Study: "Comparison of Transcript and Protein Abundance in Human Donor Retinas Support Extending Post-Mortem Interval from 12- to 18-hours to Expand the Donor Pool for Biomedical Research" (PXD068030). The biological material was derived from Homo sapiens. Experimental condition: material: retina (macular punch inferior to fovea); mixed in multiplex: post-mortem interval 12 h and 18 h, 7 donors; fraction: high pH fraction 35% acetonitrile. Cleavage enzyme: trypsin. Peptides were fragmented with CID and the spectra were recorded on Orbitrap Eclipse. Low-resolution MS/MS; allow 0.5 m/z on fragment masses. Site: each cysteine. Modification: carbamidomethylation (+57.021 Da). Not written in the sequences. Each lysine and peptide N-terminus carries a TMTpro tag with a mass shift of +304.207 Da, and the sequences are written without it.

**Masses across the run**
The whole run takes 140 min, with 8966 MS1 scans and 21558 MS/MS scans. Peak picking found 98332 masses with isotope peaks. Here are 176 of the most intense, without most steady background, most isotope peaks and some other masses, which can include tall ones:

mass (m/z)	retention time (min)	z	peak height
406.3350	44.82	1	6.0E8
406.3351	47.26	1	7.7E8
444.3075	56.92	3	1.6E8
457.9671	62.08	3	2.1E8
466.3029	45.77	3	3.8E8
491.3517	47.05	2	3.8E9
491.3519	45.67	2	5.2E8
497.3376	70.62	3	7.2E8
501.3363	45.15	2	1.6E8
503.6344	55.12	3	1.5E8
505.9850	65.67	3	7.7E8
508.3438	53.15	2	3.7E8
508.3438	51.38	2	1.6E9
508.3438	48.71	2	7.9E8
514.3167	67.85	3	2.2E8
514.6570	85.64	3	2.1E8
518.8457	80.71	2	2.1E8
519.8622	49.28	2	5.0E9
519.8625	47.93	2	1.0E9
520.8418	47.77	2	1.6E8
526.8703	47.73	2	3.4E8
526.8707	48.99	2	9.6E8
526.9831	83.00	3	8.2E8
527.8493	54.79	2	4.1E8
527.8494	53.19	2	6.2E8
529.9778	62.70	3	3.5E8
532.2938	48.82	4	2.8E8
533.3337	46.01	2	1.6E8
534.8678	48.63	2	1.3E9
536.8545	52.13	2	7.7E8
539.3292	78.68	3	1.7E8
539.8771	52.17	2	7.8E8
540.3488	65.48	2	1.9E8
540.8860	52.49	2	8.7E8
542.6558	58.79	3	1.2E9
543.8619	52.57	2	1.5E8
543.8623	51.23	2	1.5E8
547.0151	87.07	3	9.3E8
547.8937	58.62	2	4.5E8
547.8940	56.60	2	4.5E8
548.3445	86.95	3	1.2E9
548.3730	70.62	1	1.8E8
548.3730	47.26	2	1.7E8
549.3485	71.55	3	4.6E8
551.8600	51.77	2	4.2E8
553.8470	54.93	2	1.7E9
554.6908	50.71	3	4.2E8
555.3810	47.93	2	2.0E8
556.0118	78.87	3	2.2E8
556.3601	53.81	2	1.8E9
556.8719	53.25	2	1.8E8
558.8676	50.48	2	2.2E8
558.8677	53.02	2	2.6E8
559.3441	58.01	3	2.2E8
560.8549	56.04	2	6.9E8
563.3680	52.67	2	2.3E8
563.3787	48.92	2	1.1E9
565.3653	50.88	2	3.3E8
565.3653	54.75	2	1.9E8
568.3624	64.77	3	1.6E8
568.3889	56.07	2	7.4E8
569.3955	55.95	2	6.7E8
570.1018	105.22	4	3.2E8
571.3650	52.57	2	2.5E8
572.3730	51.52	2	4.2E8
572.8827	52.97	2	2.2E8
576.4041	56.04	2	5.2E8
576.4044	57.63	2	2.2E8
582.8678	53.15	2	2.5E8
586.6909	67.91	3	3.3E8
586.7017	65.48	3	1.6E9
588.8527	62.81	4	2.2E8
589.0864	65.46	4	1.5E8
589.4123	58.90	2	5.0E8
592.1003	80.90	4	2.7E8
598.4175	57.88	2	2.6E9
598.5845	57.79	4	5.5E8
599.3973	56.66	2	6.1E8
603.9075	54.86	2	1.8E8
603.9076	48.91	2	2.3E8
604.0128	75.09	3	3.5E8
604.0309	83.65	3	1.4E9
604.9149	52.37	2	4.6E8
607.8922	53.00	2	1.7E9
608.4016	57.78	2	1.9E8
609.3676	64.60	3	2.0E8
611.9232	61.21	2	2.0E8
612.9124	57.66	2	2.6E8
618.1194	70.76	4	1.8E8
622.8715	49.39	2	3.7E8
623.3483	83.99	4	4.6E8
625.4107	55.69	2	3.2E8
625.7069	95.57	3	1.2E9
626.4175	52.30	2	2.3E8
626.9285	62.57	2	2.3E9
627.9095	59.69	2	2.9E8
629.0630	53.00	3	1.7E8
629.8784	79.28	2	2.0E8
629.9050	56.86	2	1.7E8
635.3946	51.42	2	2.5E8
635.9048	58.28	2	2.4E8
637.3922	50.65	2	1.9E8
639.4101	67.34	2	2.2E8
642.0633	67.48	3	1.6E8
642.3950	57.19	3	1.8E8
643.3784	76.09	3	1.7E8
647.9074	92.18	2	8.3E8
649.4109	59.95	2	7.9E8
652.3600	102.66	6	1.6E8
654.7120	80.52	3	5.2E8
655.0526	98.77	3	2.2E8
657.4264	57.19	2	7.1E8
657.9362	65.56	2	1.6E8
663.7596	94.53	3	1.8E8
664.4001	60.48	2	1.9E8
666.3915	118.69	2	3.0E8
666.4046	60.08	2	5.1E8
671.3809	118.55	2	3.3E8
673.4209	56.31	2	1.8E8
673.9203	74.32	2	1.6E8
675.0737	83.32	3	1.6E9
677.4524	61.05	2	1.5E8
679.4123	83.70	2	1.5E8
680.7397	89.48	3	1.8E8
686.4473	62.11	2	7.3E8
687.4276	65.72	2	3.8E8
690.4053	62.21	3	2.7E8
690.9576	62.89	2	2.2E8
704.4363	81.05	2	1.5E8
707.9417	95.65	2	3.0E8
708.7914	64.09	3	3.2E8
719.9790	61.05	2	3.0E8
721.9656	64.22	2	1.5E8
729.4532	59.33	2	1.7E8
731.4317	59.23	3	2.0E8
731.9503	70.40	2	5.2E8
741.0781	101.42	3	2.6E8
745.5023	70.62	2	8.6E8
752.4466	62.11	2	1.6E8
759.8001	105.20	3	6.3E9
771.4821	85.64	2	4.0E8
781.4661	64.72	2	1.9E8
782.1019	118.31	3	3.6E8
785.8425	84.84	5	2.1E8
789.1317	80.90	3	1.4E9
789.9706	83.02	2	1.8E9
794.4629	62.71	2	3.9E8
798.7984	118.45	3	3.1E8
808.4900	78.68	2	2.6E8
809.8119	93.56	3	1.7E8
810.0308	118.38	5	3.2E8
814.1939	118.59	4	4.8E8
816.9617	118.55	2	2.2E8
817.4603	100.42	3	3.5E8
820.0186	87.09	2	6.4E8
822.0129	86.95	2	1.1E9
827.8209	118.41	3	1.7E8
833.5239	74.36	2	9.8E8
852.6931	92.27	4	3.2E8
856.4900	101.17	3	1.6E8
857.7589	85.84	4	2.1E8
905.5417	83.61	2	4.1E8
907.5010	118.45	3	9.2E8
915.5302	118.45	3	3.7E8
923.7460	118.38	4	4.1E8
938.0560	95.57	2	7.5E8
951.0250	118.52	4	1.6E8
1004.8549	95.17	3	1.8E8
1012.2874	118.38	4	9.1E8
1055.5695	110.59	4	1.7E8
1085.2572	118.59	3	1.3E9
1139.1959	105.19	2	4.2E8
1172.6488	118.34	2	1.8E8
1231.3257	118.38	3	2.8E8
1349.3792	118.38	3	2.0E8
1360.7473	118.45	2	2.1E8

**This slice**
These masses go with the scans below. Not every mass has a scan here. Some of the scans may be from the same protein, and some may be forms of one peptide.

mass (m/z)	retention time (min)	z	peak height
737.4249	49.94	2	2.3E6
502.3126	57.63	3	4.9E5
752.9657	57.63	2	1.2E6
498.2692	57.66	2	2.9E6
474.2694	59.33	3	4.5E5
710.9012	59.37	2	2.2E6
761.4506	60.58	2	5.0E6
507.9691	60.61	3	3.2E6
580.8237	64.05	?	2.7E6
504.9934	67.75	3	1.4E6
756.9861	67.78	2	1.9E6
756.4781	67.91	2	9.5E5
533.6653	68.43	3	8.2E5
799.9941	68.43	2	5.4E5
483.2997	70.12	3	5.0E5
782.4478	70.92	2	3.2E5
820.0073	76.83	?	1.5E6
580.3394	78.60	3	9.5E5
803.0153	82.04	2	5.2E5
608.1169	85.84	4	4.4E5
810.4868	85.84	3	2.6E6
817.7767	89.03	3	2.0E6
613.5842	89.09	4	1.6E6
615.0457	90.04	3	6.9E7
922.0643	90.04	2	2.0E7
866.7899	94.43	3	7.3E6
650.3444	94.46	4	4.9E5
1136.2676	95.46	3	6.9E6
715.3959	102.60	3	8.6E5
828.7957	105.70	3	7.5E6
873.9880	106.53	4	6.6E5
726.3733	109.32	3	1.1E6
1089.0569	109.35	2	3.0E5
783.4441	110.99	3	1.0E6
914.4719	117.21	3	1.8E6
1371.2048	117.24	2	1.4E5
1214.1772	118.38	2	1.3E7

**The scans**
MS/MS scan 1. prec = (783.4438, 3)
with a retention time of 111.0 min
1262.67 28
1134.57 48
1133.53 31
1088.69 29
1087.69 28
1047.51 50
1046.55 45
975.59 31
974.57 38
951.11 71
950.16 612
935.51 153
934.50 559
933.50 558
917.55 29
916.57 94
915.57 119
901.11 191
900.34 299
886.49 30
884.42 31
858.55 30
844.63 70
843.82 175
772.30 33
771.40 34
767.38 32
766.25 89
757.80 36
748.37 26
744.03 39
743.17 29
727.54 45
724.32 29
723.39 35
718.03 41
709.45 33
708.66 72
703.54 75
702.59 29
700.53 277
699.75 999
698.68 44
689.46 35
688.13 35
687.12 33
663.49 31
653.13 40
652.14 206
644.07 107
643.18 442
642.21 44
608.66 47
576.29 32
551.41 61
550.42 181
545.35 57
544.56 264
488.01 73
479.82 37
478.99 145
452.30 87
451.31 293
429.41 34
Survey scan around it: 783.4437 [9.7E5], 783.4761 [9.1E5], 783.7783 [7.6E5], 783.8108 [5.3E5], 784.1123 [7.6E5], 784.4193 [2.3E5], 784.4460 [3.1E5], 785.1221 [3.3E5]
Annotation: 576.29 y5+, 723.39 y6+, 933.50 y8+, 1046.55 y9+, 1133.53 y10+, 689.46 b4+, 974.57 b7+, 544.56 b8++, 652.14 b10++, 915.57 y8-H2O+, 643.18 b10-H2O++, 699.75 b11-H2O++
Rank 1: LAEAVSVIQSIPIFNETGR
Estimated probability: 0.90

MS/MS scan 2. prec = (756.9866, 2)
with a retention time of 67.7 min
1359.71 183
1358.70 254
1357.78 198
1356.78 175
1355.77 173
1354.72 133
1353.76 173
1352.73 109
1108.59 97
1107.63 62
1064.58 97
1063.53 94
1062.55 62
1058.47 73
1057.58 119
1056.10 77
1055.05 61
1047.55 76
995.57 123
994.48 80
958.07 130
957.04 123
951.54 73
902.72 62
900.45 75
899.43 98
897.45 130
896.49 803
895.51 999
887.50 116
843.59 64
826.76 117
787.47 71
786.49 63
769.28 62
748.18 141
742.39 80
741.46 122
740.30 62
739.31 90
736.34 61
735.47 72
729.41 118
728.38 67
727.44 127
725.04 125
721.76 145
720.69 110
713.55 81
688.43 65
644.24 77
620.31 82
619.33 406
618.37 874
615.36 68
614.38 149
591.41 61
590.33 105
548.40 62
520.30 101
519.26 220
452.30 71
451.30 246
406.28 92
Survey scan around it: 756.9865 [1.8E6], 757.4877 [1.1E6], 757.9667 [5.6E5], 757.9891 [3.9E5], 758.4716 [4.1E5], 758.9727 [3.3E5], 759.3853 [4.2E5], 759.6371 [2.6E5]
Annotation: 451.30 y1+, 614.38 y2+, 727.44 y3+, 895.51 y5+, 994.48 y6+, 1107.63 y7+, 406.28 b1+, 519.26 b2+, 618.37 b3+, 786.49 b5+, 899.43 b6+, 1062.55 b7+, 590.33 a3+, 748.18 precursor-H2O++, 452.30 y1+ isotope, 520.30 b2+ isotope, 615.36 y2+ isotope, 619.33 b3+ isotope, 728.38 y3+ isotope
Rank 1: TLVPALYK
Estimated probability: 0.95

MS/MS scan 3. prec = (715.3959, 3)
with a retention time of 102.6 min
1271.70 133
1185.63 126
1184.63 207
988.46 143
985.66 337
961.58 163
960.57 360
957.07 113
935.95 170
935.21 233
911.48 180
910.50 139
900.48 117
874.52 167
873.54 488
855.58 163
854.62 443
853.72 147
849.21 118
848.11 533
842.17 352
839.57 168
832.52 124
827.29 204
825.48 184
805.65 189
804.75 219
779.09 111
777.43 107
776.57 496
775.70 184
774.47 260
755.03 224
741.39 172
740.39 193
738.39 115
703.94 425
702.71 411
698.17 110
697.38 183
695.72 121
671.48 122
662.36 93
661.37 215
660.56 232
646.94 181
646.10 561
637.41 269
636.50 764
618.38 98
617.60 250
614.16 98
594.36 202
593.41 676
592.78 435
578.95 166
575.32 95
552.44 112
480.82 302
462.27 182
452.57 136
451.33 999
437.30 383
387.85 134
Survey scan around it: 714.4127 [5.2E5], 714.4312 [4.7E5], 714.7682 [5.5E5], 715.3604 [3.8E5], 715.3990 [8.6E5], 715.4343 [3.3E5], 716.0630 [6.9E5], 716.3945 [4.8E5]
Annotation: 462.27 y3+, 575.32 y4+, 738.39 y5+, 825.48 y6+, 988.46 y7+, 1184.63 y9+, 592.78 y9++, 1271.70 y10+, 636.50 y10++, 774.47 b4+, 873.54 b5+, 960.57 b6+, 578.95 b8++, 660.56 b9++, 703.94 b10++, 842.17 b12++, 935.21 b13++, 985.66 b14++, 776.57 b11-H2O++, 874.52 b5+ isotope, 961.58 b6+ isotope, 1185.63 y9+ isotope
Rank 1: LQDLVSPVYSYLWTR
Estimated probability: 0.99

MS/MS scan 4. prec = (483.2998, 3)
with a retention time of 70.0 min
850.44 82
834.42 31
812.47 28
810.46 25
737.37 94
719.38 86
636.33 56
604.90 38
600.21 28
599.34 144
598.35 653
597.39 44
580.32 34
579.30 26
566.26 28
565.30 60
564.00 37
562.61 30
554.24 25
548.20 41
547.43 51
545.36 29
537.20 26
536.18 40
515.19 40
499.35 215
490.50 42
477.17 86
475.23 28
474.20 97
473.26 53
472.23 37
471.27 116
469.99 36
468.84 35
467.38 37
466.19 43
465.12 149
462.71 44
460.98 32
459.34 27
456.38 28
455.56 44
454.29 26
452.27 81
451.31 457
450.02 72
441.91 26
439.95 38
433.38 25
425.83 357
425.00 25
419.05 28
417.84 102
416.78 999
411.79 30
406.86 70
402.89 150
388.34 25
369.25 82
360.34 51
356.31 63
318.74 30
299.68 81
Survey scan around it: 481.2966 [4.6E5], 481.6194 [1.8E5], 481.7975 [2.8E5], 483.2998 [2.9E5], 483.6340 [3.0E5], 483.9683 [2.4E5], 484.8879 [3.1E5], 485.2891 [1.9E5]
Annotation: 451.31 y1+, 598.35 y2+, 299.68 y2++, 812.47 y4+, 565.30 b2+, 636.33 b3+, 737.37 b4+, 369.25 b4++, 850.44 b5+, 425.83 b5++, 580.32 y2-H2O+, 719.38 b4-H2O+, 416.78 b5-H2O++, 566.26 b2+ isotope, 599.34 y2+ isotope
Rank 1: M[Oxidation]LATLFK
Estimated probability: 0.99

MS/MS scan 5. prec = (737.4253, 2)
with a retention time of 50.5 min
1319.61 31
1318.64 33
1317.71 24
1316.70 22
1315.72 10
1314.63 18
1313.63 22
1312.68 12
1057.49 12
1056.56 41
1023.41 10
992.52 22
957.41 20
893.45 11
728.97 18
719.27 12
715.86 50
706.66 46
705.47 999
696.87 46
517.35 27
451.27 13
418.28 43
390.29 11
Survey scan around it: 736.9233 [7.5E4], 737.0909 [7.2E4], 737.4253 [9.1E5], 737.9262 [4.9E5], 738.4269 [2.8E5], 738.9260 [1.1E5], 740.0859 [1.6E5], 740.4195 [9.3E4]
Annotation: 451.27 y1+, 957.41 y5+, 1056.56 y6+, 418.28 b1+, 517.35 b2+, 390.29 a1+, 1057.49 y6+ isotope
Rank 1: IVM[Oxidation]NMNK
Estimated probability: 0.70
Other possibilities: IVMNM[Oxidation]NK, 0.20

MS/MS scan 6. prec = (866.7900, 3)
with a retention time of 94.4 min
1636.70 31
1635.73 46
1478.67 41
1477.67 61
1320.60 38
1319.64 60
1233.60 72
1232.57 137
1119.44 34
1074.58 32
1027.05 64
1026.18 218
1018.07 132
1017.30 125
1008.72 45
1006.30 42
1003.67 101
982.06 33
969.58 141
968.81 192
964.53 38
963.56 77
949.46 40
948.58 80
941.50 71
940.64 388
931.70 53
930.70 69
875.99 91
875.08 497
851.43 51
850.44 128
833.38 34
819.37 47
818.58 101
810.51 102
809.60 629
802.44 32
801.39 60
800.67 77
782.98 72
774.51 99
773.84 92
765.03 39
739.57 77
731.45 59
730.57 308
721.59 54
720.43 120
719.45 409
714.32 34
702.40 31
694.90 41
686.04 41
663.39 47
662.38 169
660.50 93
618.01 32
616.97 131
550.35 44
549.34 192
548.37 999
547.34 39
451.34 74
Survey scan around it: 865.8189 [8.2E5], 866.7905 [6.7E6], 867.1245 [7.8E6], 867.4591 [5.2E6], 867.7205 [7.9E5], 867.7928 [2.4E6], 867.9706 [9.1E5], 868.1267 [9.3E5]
Annotation: 451.34 y1+, 548.37 y2+, 662.38 y3+, 719.45 y4+, 850.44 y5+, 963.56 y6+, 714.32 b3+, 801.39 b4+, 948.58 b5+, 1119.44 b7+, 1232.57 b8+, 616.97 b8++, 1319.64 b9+, 660.50 b9++, 1477.67 b11+, 739.57 b11++, 782.98 b12++, 1635.73 b13+, 818.58 b13++, 875.08 b14++, 940.64 b15++, 968.81 b16++, 1026.18 b17++, 702.40 y4-NH3+, 694.90 b10-H2O++, 730.57 b11-H2O++, 773.84 b12-H2O++, 809.60 b13-H2O++, 549.34 y2+ isotope, 663.39 y3+ isotope, 720.43 y4+ isotope, 802.44 b4+ isotope, 851.43 y5+ isotope, 949.46 b5+ isotope, 964.53 y6+ isotope, 1233.60 b8+ isotope, 1320.60 b9+ isotope, 1478.67 b11+ isotope, 1636.70 b13+ isotope
Rank 1: FFDSFGNLSSASAIMGNPK
Estimated probability: 0.99

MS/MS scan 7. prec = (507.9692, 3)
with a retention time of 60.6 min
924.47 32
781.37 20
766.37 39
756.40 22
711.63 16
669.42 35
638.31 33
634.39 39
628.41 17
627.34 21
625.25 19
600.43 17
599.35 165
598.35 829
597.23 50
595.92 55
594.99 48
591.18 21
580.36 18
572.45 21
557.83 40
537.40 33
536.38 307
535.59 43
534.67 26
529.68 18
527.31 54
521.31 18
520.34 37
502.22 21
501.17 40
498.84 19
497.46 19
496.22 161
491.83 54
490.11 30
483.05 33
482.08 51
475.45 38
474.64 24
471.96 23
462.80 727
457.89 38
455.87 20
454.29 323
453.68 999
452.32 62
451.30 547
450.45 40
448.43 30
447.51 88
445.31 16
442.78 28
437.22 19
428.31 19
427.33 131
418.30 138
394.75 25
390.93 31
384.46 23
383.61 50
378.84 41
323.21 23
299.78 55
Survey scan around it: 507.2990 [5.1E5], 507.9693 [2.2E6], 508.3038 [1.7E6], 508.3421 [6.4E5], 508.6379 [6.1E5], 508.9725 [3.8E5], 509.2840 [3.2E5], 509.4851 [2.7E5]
Annotation: 451.30 y1+, 598.35 y2+, 669.42 y3+, 756.40 y4+, 378.84 y4++, 442.78 y5++, 638.31 b3+, 766.37 b4+, 427.33 b5++, 924.47 b6+, 462.80 b6++, 536.38 b7++, 418.30 b5-H2O++, 453.68 b6-H2O++, 452.32 y1+ isotope, 599.35 y2+ isotope
Rank 1: SFVQSAFK
Estimated probability: 0.98

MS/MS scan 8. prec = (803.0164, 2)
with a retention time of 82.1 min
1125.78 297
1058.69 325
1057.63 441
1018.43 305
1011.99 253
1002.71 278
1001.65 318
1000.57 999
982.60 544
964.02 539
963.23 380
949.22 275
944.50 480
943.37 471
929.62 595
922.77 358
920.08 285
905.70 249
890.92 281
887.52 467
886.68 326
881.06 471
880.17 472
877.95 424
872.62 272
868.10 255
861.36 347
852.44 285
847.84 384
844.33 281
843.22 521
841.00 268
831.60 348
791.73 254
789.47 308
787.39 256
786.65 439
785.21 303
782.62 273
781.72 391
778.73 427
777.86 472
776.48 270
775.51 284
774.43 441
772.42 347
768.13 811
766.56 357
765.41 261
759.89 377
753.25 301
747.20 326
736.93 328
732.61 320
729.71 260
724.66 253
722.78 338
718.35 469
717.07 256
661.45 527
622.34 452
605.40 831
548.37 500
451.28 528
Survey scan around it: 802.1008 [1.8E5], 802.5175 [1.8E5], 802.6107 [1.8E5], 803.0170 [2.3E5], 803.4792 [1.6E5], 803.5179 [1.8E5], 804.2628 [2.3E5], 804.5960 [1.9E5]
Annotation: 451.28 y1+, 548.37 y2+, 605.40 y3+, 718.35 y4+, 831.60 y5+, 944.50 y6+, 661.45 b3+, 774.43 b4+, 887.52 b5+, 1000.57 b6+, 1057.63 b7+, 775.51 b4+ isotope, 1001.65 b6+ isotope, 1058.69 b7+ isotope
Rank 1: LQDLLLGPK
Estimated probability: 0.55
Other possibilities: NALDLLLPK, 0.45

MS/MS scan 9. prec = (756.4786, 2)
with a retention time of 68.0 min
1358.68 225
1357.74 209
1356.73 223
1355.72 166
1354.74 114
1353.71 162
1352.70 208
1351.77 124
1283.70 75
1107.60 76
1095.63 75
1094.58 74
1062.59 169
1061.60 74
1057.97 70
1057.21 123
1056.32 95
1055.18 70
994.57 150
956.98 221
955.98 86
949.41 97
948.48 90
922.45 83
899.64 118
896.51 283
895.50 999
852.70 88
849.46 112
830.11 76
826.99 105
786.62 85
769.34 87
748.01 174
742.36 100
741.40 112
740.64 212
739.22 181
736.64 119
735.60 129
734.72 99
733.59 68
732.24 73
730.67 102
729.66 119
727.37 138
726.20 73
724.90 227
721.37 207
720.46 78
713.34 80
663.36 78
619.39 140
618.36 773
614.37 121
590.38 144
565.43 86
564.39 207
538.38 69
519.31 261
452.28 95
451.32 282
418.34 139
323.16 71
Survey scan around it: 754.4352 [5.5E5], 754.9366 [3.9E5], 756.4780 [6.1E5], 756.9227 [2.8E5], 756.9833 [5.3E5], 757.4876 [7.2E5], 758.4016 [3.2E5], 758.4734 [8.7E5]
Annotation: 451.32 y1+, 564.39 y2+, 663.36 y3+, 922.45 y5+, 1094.58 y7+, 418.34 b1+, 519.31 b2+, 590.38 b3+, 721.37 b4+, 849.46 b5+, 948.48 b6+, 1061.60 b7+, 452.28 y1+ isotope, 565.43 y2+ isotope
Rank 1: LTAMQVLK
Estimated probability: 0.99

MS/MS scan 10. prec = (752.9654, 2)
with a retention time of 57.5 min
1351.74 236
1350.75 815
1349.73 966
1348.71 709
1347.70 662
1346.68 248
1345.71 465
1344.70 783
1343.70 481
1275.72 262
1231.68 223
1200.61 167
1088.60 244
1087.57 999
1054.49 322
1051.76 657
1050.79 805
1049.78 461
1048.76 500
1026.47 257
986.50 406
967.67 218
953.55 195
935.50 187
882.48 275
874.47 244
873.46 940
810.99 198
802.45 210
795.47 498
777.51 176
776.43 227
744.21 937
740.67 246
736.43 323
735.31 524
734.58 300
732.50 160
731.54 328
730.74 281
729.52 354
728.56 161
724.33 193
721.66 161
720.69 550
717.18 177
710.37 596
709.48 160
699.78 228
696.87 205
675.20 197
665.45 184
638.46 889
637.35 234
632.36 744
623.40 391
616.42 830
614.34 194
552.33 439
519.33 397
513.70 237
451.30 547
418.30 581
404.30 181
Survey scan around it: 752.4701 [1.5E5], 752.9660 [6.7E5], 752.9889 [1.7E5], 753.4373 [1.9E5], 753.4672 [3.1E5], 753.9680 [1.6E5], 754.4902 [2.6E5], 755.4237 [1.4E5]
Annotation: 451.30 y1+, 552.33 y2+, 623.40 y3+, 710.37 y4+, 873.46 y5+, 986.50 y6+, 1087.57 y7+, 418.30 b1+, 519.33 b2+, 632.36 b3+, 795.47 b4+, 882.48 b5+, 953.55 b6+, 1054.49 b7+, 614.34 b3-H2O+, 935.50 b6-H2O+, 744.21 precursor-H2O++, 874.47 y5+ isotope, 1088.60 y7+ isotope
Rank 1: LTIYSATK
Estimated probability: 0.99

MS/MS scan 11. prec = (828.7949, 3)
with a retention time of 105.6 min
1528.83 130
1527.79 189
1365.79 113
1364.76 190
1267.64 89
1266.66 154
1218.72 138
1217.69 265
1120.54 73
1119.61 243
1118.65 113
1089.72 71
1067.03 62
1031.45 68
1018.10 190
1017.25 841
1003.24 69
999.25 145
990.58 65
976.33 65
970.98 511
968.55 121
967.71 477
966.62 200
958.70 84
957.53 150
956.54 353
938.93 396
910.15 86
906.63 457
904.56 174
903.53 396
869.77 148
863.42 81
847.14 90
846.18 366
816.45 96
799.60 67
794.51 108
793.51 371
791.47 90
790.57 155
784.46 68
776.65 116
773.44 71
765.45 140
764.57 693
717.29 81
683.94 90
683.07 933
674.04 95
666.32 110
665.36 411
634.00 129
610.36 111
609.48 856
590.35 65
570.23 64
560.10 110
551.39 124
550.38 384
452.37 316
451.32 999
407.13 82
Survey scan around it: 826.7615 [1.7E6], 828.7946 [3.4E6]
Annotation: 451.32 y1+, 550.38 y2+, 665.36 y3+, 793.51 y4+, 956.54 y5+, 1119.61 y6+, 1266.66 y7+, 634.00 y7++, 590.35 b3+, 903.53 b6+, 990.58 b7+, 1118.65 b8+, 560.10 b8++, 1217.69 b9+, 609.48 b9++, 1364.76 b10+, 683.07 b10++, 1527.79 b11+, 764.57 b11++, 846.18 b12++, 910.15 b13++, 967.71 b14++, 1017.25 b15++, 773.44 b5-NH3+, 674.04 b10-H2O++, 452.37 y1+ isotope, 551.39 y2+ isotope, 666.32 y3+ isotope, 794.51 y4+ isotope, 904.56 b6+ isotope, 957.53 y5+ isotope, 1120.54 y6+ isotope, 1218.72 b9+ isotope, 1267.64 y7+ isotope, 1528.83 b11+ isotope
Rank 1: N[Deamidated]GLSLISQVFYYQDVK isolated at M+1
Estimated probability: 0.90

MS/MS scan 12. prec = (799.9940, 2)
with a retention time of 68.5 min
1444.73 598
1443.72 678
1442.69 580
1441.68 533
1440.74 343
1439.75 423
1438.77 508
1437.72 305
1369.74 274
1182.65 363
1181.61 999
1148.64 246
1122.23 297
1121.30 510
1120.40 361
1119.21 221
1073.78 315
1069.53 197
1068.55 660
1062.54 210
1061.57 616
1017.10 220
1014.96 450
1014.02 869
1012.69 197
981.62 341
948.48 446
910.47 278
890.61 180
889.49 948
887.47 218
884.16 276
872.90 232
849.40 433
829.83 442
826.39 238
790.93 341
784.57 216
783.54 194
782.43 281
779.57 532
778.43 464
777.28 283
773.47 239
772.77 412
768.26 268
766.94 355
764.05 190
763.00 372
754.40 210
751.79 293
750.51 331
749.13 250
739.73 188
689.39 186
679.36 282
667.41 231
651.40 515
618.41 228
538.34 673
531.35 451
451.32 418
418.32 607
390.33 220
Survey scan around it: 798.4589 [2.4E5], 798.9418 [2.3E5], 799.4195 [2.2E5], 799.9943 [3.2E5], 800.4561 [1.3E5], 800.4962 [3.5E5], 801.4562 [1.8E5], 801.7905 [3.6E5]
Annotation: 451.32 y1+, 538.34 y2+, 651.40 y3+, 750.51 y4+, 910.47 y5+, 981.62 y6+, 1068.55 y7+, 1181.61 y8+, 418.32 b1+, 531.35 b2+, 618.41 b3+, 689.39 b4+, 849.40 b5+, 948.48 b6+, 1061.57 b7+, 1148.64 b8+, 390.33 a1+, 790.93 precursor-H2O++, 1062.54 b7+ isotope, 1069.53 y7+ isotope, 1182.65 y8+ isotope
Rank 1: ILSACVLSK
Estimated probability: 0.99

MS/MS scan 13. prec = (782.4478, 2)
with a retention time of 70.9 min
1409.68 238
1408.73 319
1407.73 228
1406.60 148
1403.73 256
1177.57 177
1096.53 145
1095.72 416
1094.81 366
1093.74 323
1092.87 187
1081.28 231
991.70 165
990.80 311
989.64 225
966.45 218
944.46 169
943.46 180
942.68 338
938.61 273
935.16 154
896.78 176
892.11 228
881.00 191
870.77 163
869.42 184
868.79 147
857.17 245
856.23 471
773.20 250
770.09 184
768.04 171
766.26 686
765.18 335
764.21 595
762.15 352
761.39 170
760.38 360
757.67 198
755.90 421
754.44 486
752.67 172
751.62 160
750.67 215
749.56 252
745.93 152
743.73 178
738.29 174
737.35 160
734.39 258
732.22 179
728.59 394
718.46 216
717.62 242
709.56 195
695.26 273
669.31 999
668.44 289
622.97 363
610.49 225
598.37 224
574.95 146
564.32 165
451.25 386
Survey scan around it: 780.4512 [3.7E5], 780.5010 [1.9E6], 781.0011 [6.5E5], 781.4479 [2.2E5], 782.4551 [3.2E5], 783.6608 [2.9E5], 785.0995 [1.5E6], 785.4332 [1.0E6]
Annotation: 451.25 y1+, 598.37 y2+, 669.31 y3+, 869.42 y5+, 564.32 b3+, 695.26 b4+, 966.45 b7+, 764.21 b5-H2O+, 773.20 precursor-H2O++, 765.18 b5-H2O+ isotope
Rank 1: GAMMSIAFK
Estimated probability: 0.90

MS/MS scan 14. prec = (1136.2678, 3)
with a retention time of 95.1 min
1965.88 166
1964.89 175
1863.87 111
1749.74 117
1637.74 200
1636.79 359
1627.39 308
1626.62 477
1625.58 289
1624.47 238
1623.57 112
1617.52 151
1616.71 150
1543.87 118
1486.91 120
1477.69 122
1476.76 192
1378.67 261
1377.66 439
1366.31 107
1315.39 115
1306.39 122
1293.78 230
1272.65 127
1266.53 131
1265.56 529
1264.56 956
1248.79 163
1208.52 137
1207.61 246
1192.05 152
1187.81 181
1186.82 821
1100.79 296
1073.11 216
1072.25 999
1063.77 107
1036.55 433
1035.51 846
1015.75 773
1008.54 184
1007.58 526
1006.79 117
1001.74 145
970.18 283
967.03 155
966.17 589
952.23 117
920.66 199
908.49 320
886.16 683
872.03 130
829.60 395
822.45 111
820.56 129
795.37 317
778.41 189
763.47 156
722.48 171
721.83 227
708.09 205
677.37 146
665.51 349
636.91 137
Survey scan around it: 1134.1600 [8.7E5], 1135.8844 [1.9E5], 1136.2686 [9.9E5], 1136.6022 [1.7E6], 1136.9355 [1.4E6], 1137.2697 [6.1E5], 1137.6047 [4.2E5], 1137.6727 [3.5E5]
Annotation: 677.37 y6+, 778.41 y7+, 1035.51 y10+, 1207.61 y12+, 1264.56 y13+, 1377.66 y14+, 1476.76 y15+, 1636.79 y16+, 1749.74 y17+, 1863.87 y18+, 1964.89 y19+, 795.37 b5+, 908.49 b6+, 1007.58 b7+, 1272.65 b9+, 636.91 b9++, 665.51 b10++, 721.83 b11++, 829.60 b13++, 886.16 b14++, 966.17 b15++, 1015.75 b16++, 1072.25 b17++, 1100.79 b18++, 1186.82 b20++, 1315.39 b23++, 1486.91 b27++, 1616.71 b29++, 1306.39 b23-H2O++ or y25++, 1008.54 b7+ isotope, 1036.55 y10+ isotope, 1208.52 y12+ isotope, 1265.56 y13+ isotope, 1378.67 y14+ isotope, 1477.69 y15+ isotope, 1637.74 y16+ isotope, 1965.88 y19+ isotope
Rank 1: AAAYNLVQHGITNLCVIGGDGSLTGANIFR
Estimated probability: 0.99

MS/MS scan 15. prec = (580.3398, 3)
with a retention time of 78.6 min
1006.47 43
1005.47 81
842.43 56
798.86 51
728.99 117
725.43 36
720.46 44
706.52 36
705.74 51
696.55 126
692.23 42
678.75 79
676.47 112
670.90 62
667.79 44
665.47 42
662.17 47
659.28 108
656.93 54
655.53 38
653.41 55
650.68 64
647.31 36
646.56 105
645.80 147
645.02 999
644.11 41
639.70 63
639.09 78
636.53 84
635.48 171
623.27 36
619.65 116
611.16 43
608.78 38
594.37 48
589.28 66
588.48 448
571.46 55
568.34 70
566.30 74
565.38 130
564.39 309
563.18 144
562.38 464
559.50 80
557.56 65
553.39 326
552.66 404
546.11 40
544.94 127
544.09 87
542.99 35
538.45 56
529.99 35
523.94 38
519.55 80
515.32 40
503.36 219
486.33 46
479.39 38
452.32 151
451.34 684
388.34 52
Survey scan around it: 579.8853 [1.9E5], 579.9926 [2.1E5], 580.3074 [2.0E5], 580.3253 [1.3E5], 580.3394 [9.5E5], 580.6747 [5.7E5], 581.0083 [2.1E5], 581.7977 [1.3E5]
Annotation: 451.34 y1+, 564.39 y2+, 635.48 y3+, 842.43 b4+, 1005.47 b5+, 503.36 b5++, 552.66 b6++, 588.48 b7++, 645.02 b8++, 452.32 y1+ isotope, 565.38 y2+ isotope, 1006.47 b5+ isotope
Rank 1: YTSWYVALK
Estimated probability: 0.90

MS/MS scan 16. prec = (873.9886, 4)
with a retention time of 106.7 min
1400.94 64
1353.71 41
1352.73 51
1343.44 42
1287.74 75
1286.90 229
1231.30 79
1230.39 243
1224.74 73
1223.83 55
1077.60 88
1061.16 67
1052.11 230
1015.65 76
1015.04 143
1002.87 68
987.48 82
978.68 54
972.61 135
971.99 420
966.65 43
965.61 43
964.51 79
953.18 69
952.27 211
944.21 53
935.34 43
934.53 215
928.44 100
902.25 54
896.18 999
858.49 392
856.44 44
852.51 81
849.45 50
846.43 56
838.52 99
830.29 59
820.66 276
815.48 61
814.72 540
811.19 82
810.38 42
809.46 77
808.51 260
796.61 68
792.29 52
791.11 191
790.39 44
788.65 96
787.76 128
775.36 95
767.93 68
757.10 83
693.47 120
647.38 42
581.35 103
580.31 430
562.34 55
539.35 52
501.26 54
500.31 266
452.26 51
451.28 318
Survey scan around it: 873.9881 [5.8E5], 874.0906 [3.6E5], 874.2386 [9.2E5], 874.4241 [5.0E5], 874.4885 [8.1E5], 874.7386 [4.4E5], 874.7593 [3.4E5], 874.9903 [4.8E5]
Annotation: 451.28 y1+, 580.31 y2+, 693.47 y3+, 808.51 y4+, 858.49 b5+, 838.52 b12++, 952.27 b14++, 1230.39 b19++, 1286.90 b20++, 1343.44 b21++, 1400.94 b22++, 562.34 y2-H2O+, 790.39 y4-H2O+, 452.26 y1+ isotope, 581.35 y2+ isotope, 809.46 y4+ isotope
Rank 1: TLPELITQFNLTQVTCHSALLDLEK
Estimated probability: 0.90

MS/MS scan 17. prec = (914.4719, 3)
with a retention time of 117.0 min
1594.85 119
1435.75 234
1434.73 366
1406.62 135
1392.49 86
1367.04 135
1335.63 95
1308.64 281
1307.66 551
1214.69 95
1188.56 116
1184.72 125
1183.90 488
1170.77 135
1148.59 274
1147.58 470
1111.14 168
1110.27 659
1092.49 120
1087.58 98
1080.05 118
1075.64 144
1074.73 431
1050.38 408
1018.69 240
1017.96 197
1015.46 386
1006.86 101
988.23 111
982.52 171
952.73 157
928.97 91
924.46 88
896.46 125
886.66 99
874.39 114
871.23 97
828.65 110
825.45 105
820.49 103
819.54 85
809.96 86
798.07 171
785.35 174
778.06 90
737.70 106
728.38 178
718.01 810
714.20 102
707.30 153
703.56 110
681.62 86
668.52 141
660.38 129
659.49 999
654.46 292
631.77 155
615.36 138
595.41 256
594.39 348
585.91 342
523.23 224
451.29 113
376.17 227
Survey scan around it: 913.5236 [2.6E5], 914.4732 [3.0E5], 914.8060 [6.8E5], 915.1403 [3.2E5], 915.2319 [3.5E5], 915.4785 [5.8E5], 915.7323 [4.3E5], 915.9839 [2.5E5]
Annotation: 376.17 y3+, 523.23 y4+, 594.39 y5+, 707.30 y6+, 820.49 y7+, 1050.38 y9+, 1147.58 y10+, 1307.66 y11+, 654.46 y11++, 1406.62 y12+, 1015.46 y17++, 615.36 b2+, 825.45 b4+, 1087.58 b6+, 1188.56 b7+, 1335.63 b8+, 668.52 b8++, 1434.73 b9+, 718.01 b9++, 1594.85 b10+, 798.07 b10++, 1017.96 b14++, 1074.73 b15++, 1110.27 b16++, 1183.90 b17++, 1148.59 y10+ isotope, 1308.64 y11+ isotope, 1435.75 b9+ isotope
Rank 1: FYPLDFTFVCPTEIIAFSNR
Estimated probability: 0.99

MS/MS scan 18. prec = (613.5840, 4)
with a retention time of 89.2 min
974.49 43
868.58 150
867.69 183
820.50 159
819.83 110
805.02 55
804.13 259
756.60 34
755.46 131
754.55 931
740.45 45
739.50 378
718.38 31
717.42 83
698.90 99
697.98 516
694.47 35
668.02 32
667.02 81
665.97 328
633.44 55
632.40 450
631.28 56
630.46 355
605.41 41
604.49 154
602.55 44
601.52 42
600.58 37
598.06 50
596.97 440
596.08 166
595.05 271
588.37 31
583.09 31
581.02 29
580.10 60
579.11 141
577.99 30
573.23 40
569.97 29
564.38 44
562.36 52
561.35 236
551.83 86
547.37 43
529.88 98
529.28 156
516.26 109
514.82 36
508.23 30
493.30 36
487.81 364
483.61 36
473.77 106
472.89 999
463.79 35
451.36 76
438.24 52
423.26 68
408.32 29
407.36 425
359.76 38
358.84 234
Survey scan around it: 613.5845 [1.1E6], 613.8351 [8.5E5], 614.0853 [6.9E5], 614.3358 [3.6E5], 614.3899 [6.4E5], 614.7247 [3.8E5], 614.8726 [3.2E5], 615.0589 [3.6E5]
Annotation: 451.36 y1+, 358.84 y3++, 407.36 y4++, 472.89 y5++, 529.28 y6++, 595.05 y7++, 630.46 y8++, 665.97 y9++, 739.50 y10++, 804.13 y11++, 604.49 b3+, 717.42 b4+, 974.49 b6+, 596.97 b8++, 632.40 b9++, 697.98 b10++, 754.55 b11++, 819.83 b12++, 561.35 y2-H2O+ or b7++, 579.11 y12+++ or y2+, 605.41 b3+ isotope, 718.38 b4+ isotope
Rank 1: GNQLQEFAAMLMPHQK
Estimated probability: 0.99

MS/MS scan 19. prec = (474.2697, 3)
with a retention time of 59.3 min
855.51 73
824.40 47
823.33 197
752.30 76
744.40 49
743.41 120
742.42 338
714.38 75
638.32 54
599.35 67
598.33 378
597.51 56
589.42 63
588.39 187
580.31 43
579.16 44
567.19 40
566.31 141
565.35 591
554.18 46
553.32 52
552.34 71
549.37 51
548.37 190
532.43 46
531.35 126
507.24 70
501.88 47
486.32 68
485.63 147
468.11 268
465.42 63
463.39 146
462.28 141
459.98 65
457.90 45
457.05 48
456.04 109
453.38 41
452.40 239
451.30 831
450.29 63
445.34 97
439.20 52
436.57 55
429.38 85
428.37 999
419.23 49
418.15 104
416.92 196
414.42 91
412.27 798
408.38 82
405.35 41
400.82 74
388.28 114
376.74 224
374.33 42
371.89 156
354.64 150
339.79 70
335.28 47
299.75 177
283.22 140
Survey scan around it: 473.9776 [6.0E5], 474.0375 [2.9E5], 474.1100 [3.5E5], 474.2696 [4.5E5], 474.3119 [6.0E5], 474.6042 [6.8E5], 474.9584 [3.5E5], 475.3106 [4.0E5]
Annotation: 451.30 y1+, 598.33 y2+, 299.75 y2++, 507.24 b2+, 638.32 b3+, 752.30 b4+, 376.74 b4++, 823.33 b5+, 412.27 b5++, 485.63 b6++, 452.40 y1+ isotope, 599.35 y2+ isotope, 824.40 b5+ isotope
Rank 1: AMMNAFK
Estimated probability: 0.98

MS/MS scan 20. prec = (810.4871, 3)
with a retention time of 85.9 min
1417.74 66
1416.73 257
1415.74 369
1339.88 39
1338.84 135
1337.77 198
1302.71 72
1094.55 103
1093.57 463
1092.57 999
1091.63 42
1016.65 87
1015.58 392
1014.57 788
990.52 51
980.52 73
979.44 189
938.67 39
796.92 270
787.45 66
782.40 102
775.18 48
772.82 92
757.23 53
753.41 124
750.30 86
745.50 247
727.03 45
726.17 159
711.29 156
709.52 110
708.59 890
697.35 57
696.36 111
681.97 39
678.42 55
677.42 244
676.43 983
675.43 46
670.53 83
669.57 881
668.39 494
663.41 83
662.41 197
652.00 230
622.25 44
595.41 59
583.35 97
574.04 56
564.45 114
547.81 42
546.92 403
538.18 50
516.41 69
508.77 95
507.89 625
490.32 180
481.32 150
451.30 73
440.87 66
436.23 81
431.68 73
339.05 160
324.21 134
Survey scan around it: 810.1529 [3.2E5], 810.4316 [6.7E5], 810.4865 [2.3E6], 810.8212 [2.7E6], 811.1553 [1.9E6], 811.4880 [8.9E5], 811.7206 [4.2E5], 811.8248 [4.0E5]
Annotation: 451.30 y1+, 676.43 y3+, 1014.57 y6+, 507.89 y6++, 564.45 y7++, 1337.77 y9+, 669.57 y9++, 726.17 y10++, 979.44 b6+, 490.32 b6++, 1092.57 b7+, 546.92 b7++, 595.41 b8++, 1302.71 b9+, 652.00 b9++, 1415.74 b10+, 708.59 b10++, 990.52 b15++, 787.45 y4-NH3+, 677.42 y3+ isotope, 980.52 b6+ isotope, 1015.58 y6+ isotope, 1093.57 b7+ isotope, 1338.84 y9+ isotope, 1416.73 b10+ isotope
Rank 1: SLCNTVIPIIPLQPQK
Estimated probability: 0.90

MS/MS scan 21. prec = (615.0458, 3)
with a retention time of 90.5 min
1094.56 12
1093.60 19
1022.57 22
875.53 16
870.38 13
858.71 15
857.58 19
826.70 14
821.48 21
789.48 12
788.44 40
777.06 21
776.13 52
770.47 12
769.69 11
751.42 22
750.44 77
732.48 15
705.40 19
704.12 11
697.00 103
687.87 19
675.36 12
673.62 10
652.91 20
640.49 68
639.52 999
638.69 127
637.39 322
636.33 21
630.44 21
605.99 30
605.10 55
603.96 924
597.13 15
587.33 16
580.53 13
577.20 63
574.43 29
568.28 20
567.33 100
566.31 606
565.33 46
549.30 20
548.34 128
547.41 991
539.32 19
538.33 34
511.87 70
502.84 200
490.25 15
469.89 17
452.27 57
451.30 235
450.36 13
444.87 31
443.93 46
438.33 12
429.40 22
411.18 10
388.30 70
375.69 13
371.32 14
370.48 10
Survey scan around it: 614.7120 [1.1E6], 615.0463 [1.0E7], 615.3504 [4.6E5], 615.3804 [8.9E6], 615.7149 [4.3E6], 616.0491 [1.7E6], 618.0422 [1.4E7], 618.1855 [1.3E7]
Annotation: 451.30 y1+, 566.31 y2+, 637.39 y3+, 750.44 y4+, 821.48 y5+, 574.43 b3+, 788.44 b5+, 1022.57 b7+, 511.87 b7++, 547.41 b8++, 603.96 b9++, 639.52 b10++, 697.00 b11++, 429.40 b6-H2O++, 502.84 b7-H2O++, 538.33 b8-H2O++, 630.44 b10-H2O++, 452.27 y1+ isotope, 567.33 y2+ isotope, 751.42 y4+ isotope, 789.48 b5+ isotope
Rank 1: GVLTLSFALADK
Estimated probability: 0.99

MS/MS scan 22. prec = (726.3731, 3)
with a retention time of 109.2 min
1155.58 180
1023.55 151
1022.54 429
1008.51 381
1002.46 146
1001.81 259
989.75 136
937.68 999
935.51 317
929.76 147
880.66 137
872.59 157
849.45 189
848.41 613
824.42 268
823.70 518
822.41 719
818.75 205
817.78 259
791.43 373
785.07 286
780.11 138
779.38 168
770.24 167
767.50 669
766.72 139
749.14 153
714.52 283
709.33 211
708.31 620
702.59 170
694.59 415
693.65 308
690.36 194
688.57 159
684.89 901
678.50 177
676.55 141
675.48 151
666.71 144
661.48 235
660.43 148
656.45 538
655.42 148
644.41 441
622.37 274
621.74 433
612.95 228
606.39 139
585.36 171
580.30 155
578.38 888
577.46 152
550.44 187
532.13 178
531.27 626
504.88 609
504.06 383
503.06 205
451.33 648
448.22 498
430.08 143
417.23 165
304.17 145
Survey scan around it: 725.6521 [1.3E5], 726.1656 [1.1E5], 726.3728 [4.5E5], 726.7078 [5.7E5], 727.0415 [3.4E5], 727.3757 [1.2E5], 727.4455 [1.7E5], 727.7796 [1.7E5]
Annotation: 304.17 y2+, 417.23 y3+, 531.27 y4+, 644.41 y5+, 791.43 y6+, 848.41 y7+, 935.51 y8+, 1022.54 y9+, 585.36 y10++, 678.50 y11++, 606.39 b3+, 822.41 b5+, 1008.51 b6+, 1155.58 b7+, 621.74 b8++, 693.65 b10++, 767.50 b11++, 937.68 b14++, 1002.46 b15++, 612.95 b8-H2O++, 656.45 b9-H2O++, 684.89 b10-H2O++, 578.38 a3+, 532.13 y4+ isotope, 849.45 y7+ isotope, 1023.55 y9+ isotope
Rank 1: GMLSEWFSSGFLNLER
Estimated probability: 0.99

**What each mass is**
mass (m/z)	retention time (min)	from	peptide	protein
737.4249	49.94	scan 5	IVM[Oxidation]NMNK (site uncertain)	HSD17B12
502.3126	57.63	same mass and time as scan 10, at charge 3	LTIYSATK	HSD17B12
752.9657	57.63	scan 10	LTIYSATK	HSD17B12
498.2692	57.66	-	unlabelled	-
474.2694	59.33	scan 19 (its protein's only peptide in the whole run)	AMMNAFK	GTF2B (rests on one peptide)
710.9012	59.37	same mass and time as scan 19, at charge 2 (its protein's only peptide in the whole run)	AMMNAFK	GTF2B (rests on one peptide)
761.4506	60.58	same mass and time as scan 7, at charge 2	SFVQSAFK	PGM2
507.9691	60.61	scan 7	SFVQSAFK	PGM2
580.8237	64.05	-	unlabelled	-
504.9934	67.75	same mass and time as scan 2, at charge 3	TLVPALYK	HYCC2
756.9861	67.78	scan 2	TLVPALYK	HYCC2
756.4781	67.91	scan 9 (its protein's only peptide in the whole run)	LTAMQVLK	RPS6KA2 (rests on one peptide)
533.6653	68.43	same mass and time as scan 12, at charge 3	ILSACVLSK	PORCN
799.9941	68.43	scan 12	ILSACVLSK	PORCN
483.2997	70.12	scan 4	M[Oxidation]LATLFK	COPS4
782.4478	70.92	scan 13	GAMMSIAFK	RFC1
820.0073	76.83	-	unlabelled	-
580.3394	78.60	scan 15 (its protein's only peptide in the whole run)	YTSWYVALK	FGF2 (rests on one peptide)
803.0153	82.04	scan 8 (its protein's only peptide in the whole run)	LQDLLLGPK (uncertain)	INTS1, if the peptide is right (rests on one peptide)
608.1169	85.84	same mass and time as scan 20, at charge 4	SLCNTVIPIIPLQPQK	UBR1
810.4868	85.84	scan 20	SLCNTVIPIIPLQPQK	UBR1
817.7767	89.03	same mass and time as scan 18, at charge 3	GNQLQEFAAMLMPHQK	COPS4
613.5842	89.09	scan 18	GNQLQEFAAMLMPHQK	COPS4
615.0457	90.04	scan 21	GVLTLSFALADK	PGM2
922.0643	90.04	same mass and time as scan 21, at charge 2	GVLTLSFALADK	PGM2
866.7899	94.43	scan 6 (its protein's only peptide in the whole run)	FFDSFGNLSSASAIMGNPK	HBG2 (or a close relative) (rests on one peptide)
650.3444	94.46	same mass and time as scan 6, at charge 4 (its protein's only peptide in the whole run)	FFDSFGNLSSASAIMGNPK	HBG2 (or a close relative) (rests on one peptide)
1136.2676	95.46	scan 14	AAAYNLVQHGITNLCVIGGDGSLTGANIFR	PFKL
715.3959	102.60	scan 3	LQDLVSPVYSYLWTR	EARS2
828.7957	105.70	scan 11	N[Deamidated]GLSLISQVFYYQDVK isolated at M+1	UBR1
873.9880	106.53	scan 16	TLPELITQFNLTQVTCHSALLDLEK	EARS2
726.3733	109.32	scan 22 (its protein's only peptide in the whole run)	GMLSEWFSSGFLNLER	MLYCD (rests on one peptide)
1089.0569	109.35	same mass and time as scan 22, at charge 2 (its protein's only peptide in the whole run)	GMLSEWFSSGFLNLER	MLYCD (rests on one peptide)
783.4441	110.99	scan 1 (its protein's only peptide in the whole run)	LAEAVSVIQSIPIFNETGR	HACD3 (rests on one peptide)
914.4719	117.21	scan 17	FYPLDFTFVCPTEIIAFSNR	PRDX2
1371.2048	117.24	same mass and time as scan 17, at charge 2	FYPLDFTFVCPTEIIAFSNR	PRDX2
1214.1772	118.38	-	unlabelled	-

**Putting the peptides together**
- Scans 3 and 16: 2 peptides of Nondiscriminating glutamyl-tRNA synthetase EARS2, mitochondrial (EARS2, Q5JPH6). These scans cover residues 326-350 and 413-427 of its 523 residues.
- Scans 4 and 18: 2 peptides of COP9 signalosome complex subunit 4 (COPS4, Q9BT78). These scans cover residues 245-251 and 275-290 of its 406 residues.
- Scans 5 and 10: 2 peptides of Very-long-chain 3-oxoacyl-CoA reductase (HSD17B12, Q53GQ0). These scans cover residues 199-206 and 293-299 of its 312 residues.
- Scans 7 and 21: 2 peptides of Phosphopentomutase (PGM2, Q96G03). These scans cover residues 261-268 and 301-312 of its 612 residues.
- Scans 11 and 20: 2 peptides of E3 ubiquitin-protein ligase UBR1 (UBR1, Q8IWV7). These scans cover residues 667-682 and 1202-1217 of its 1749 residues.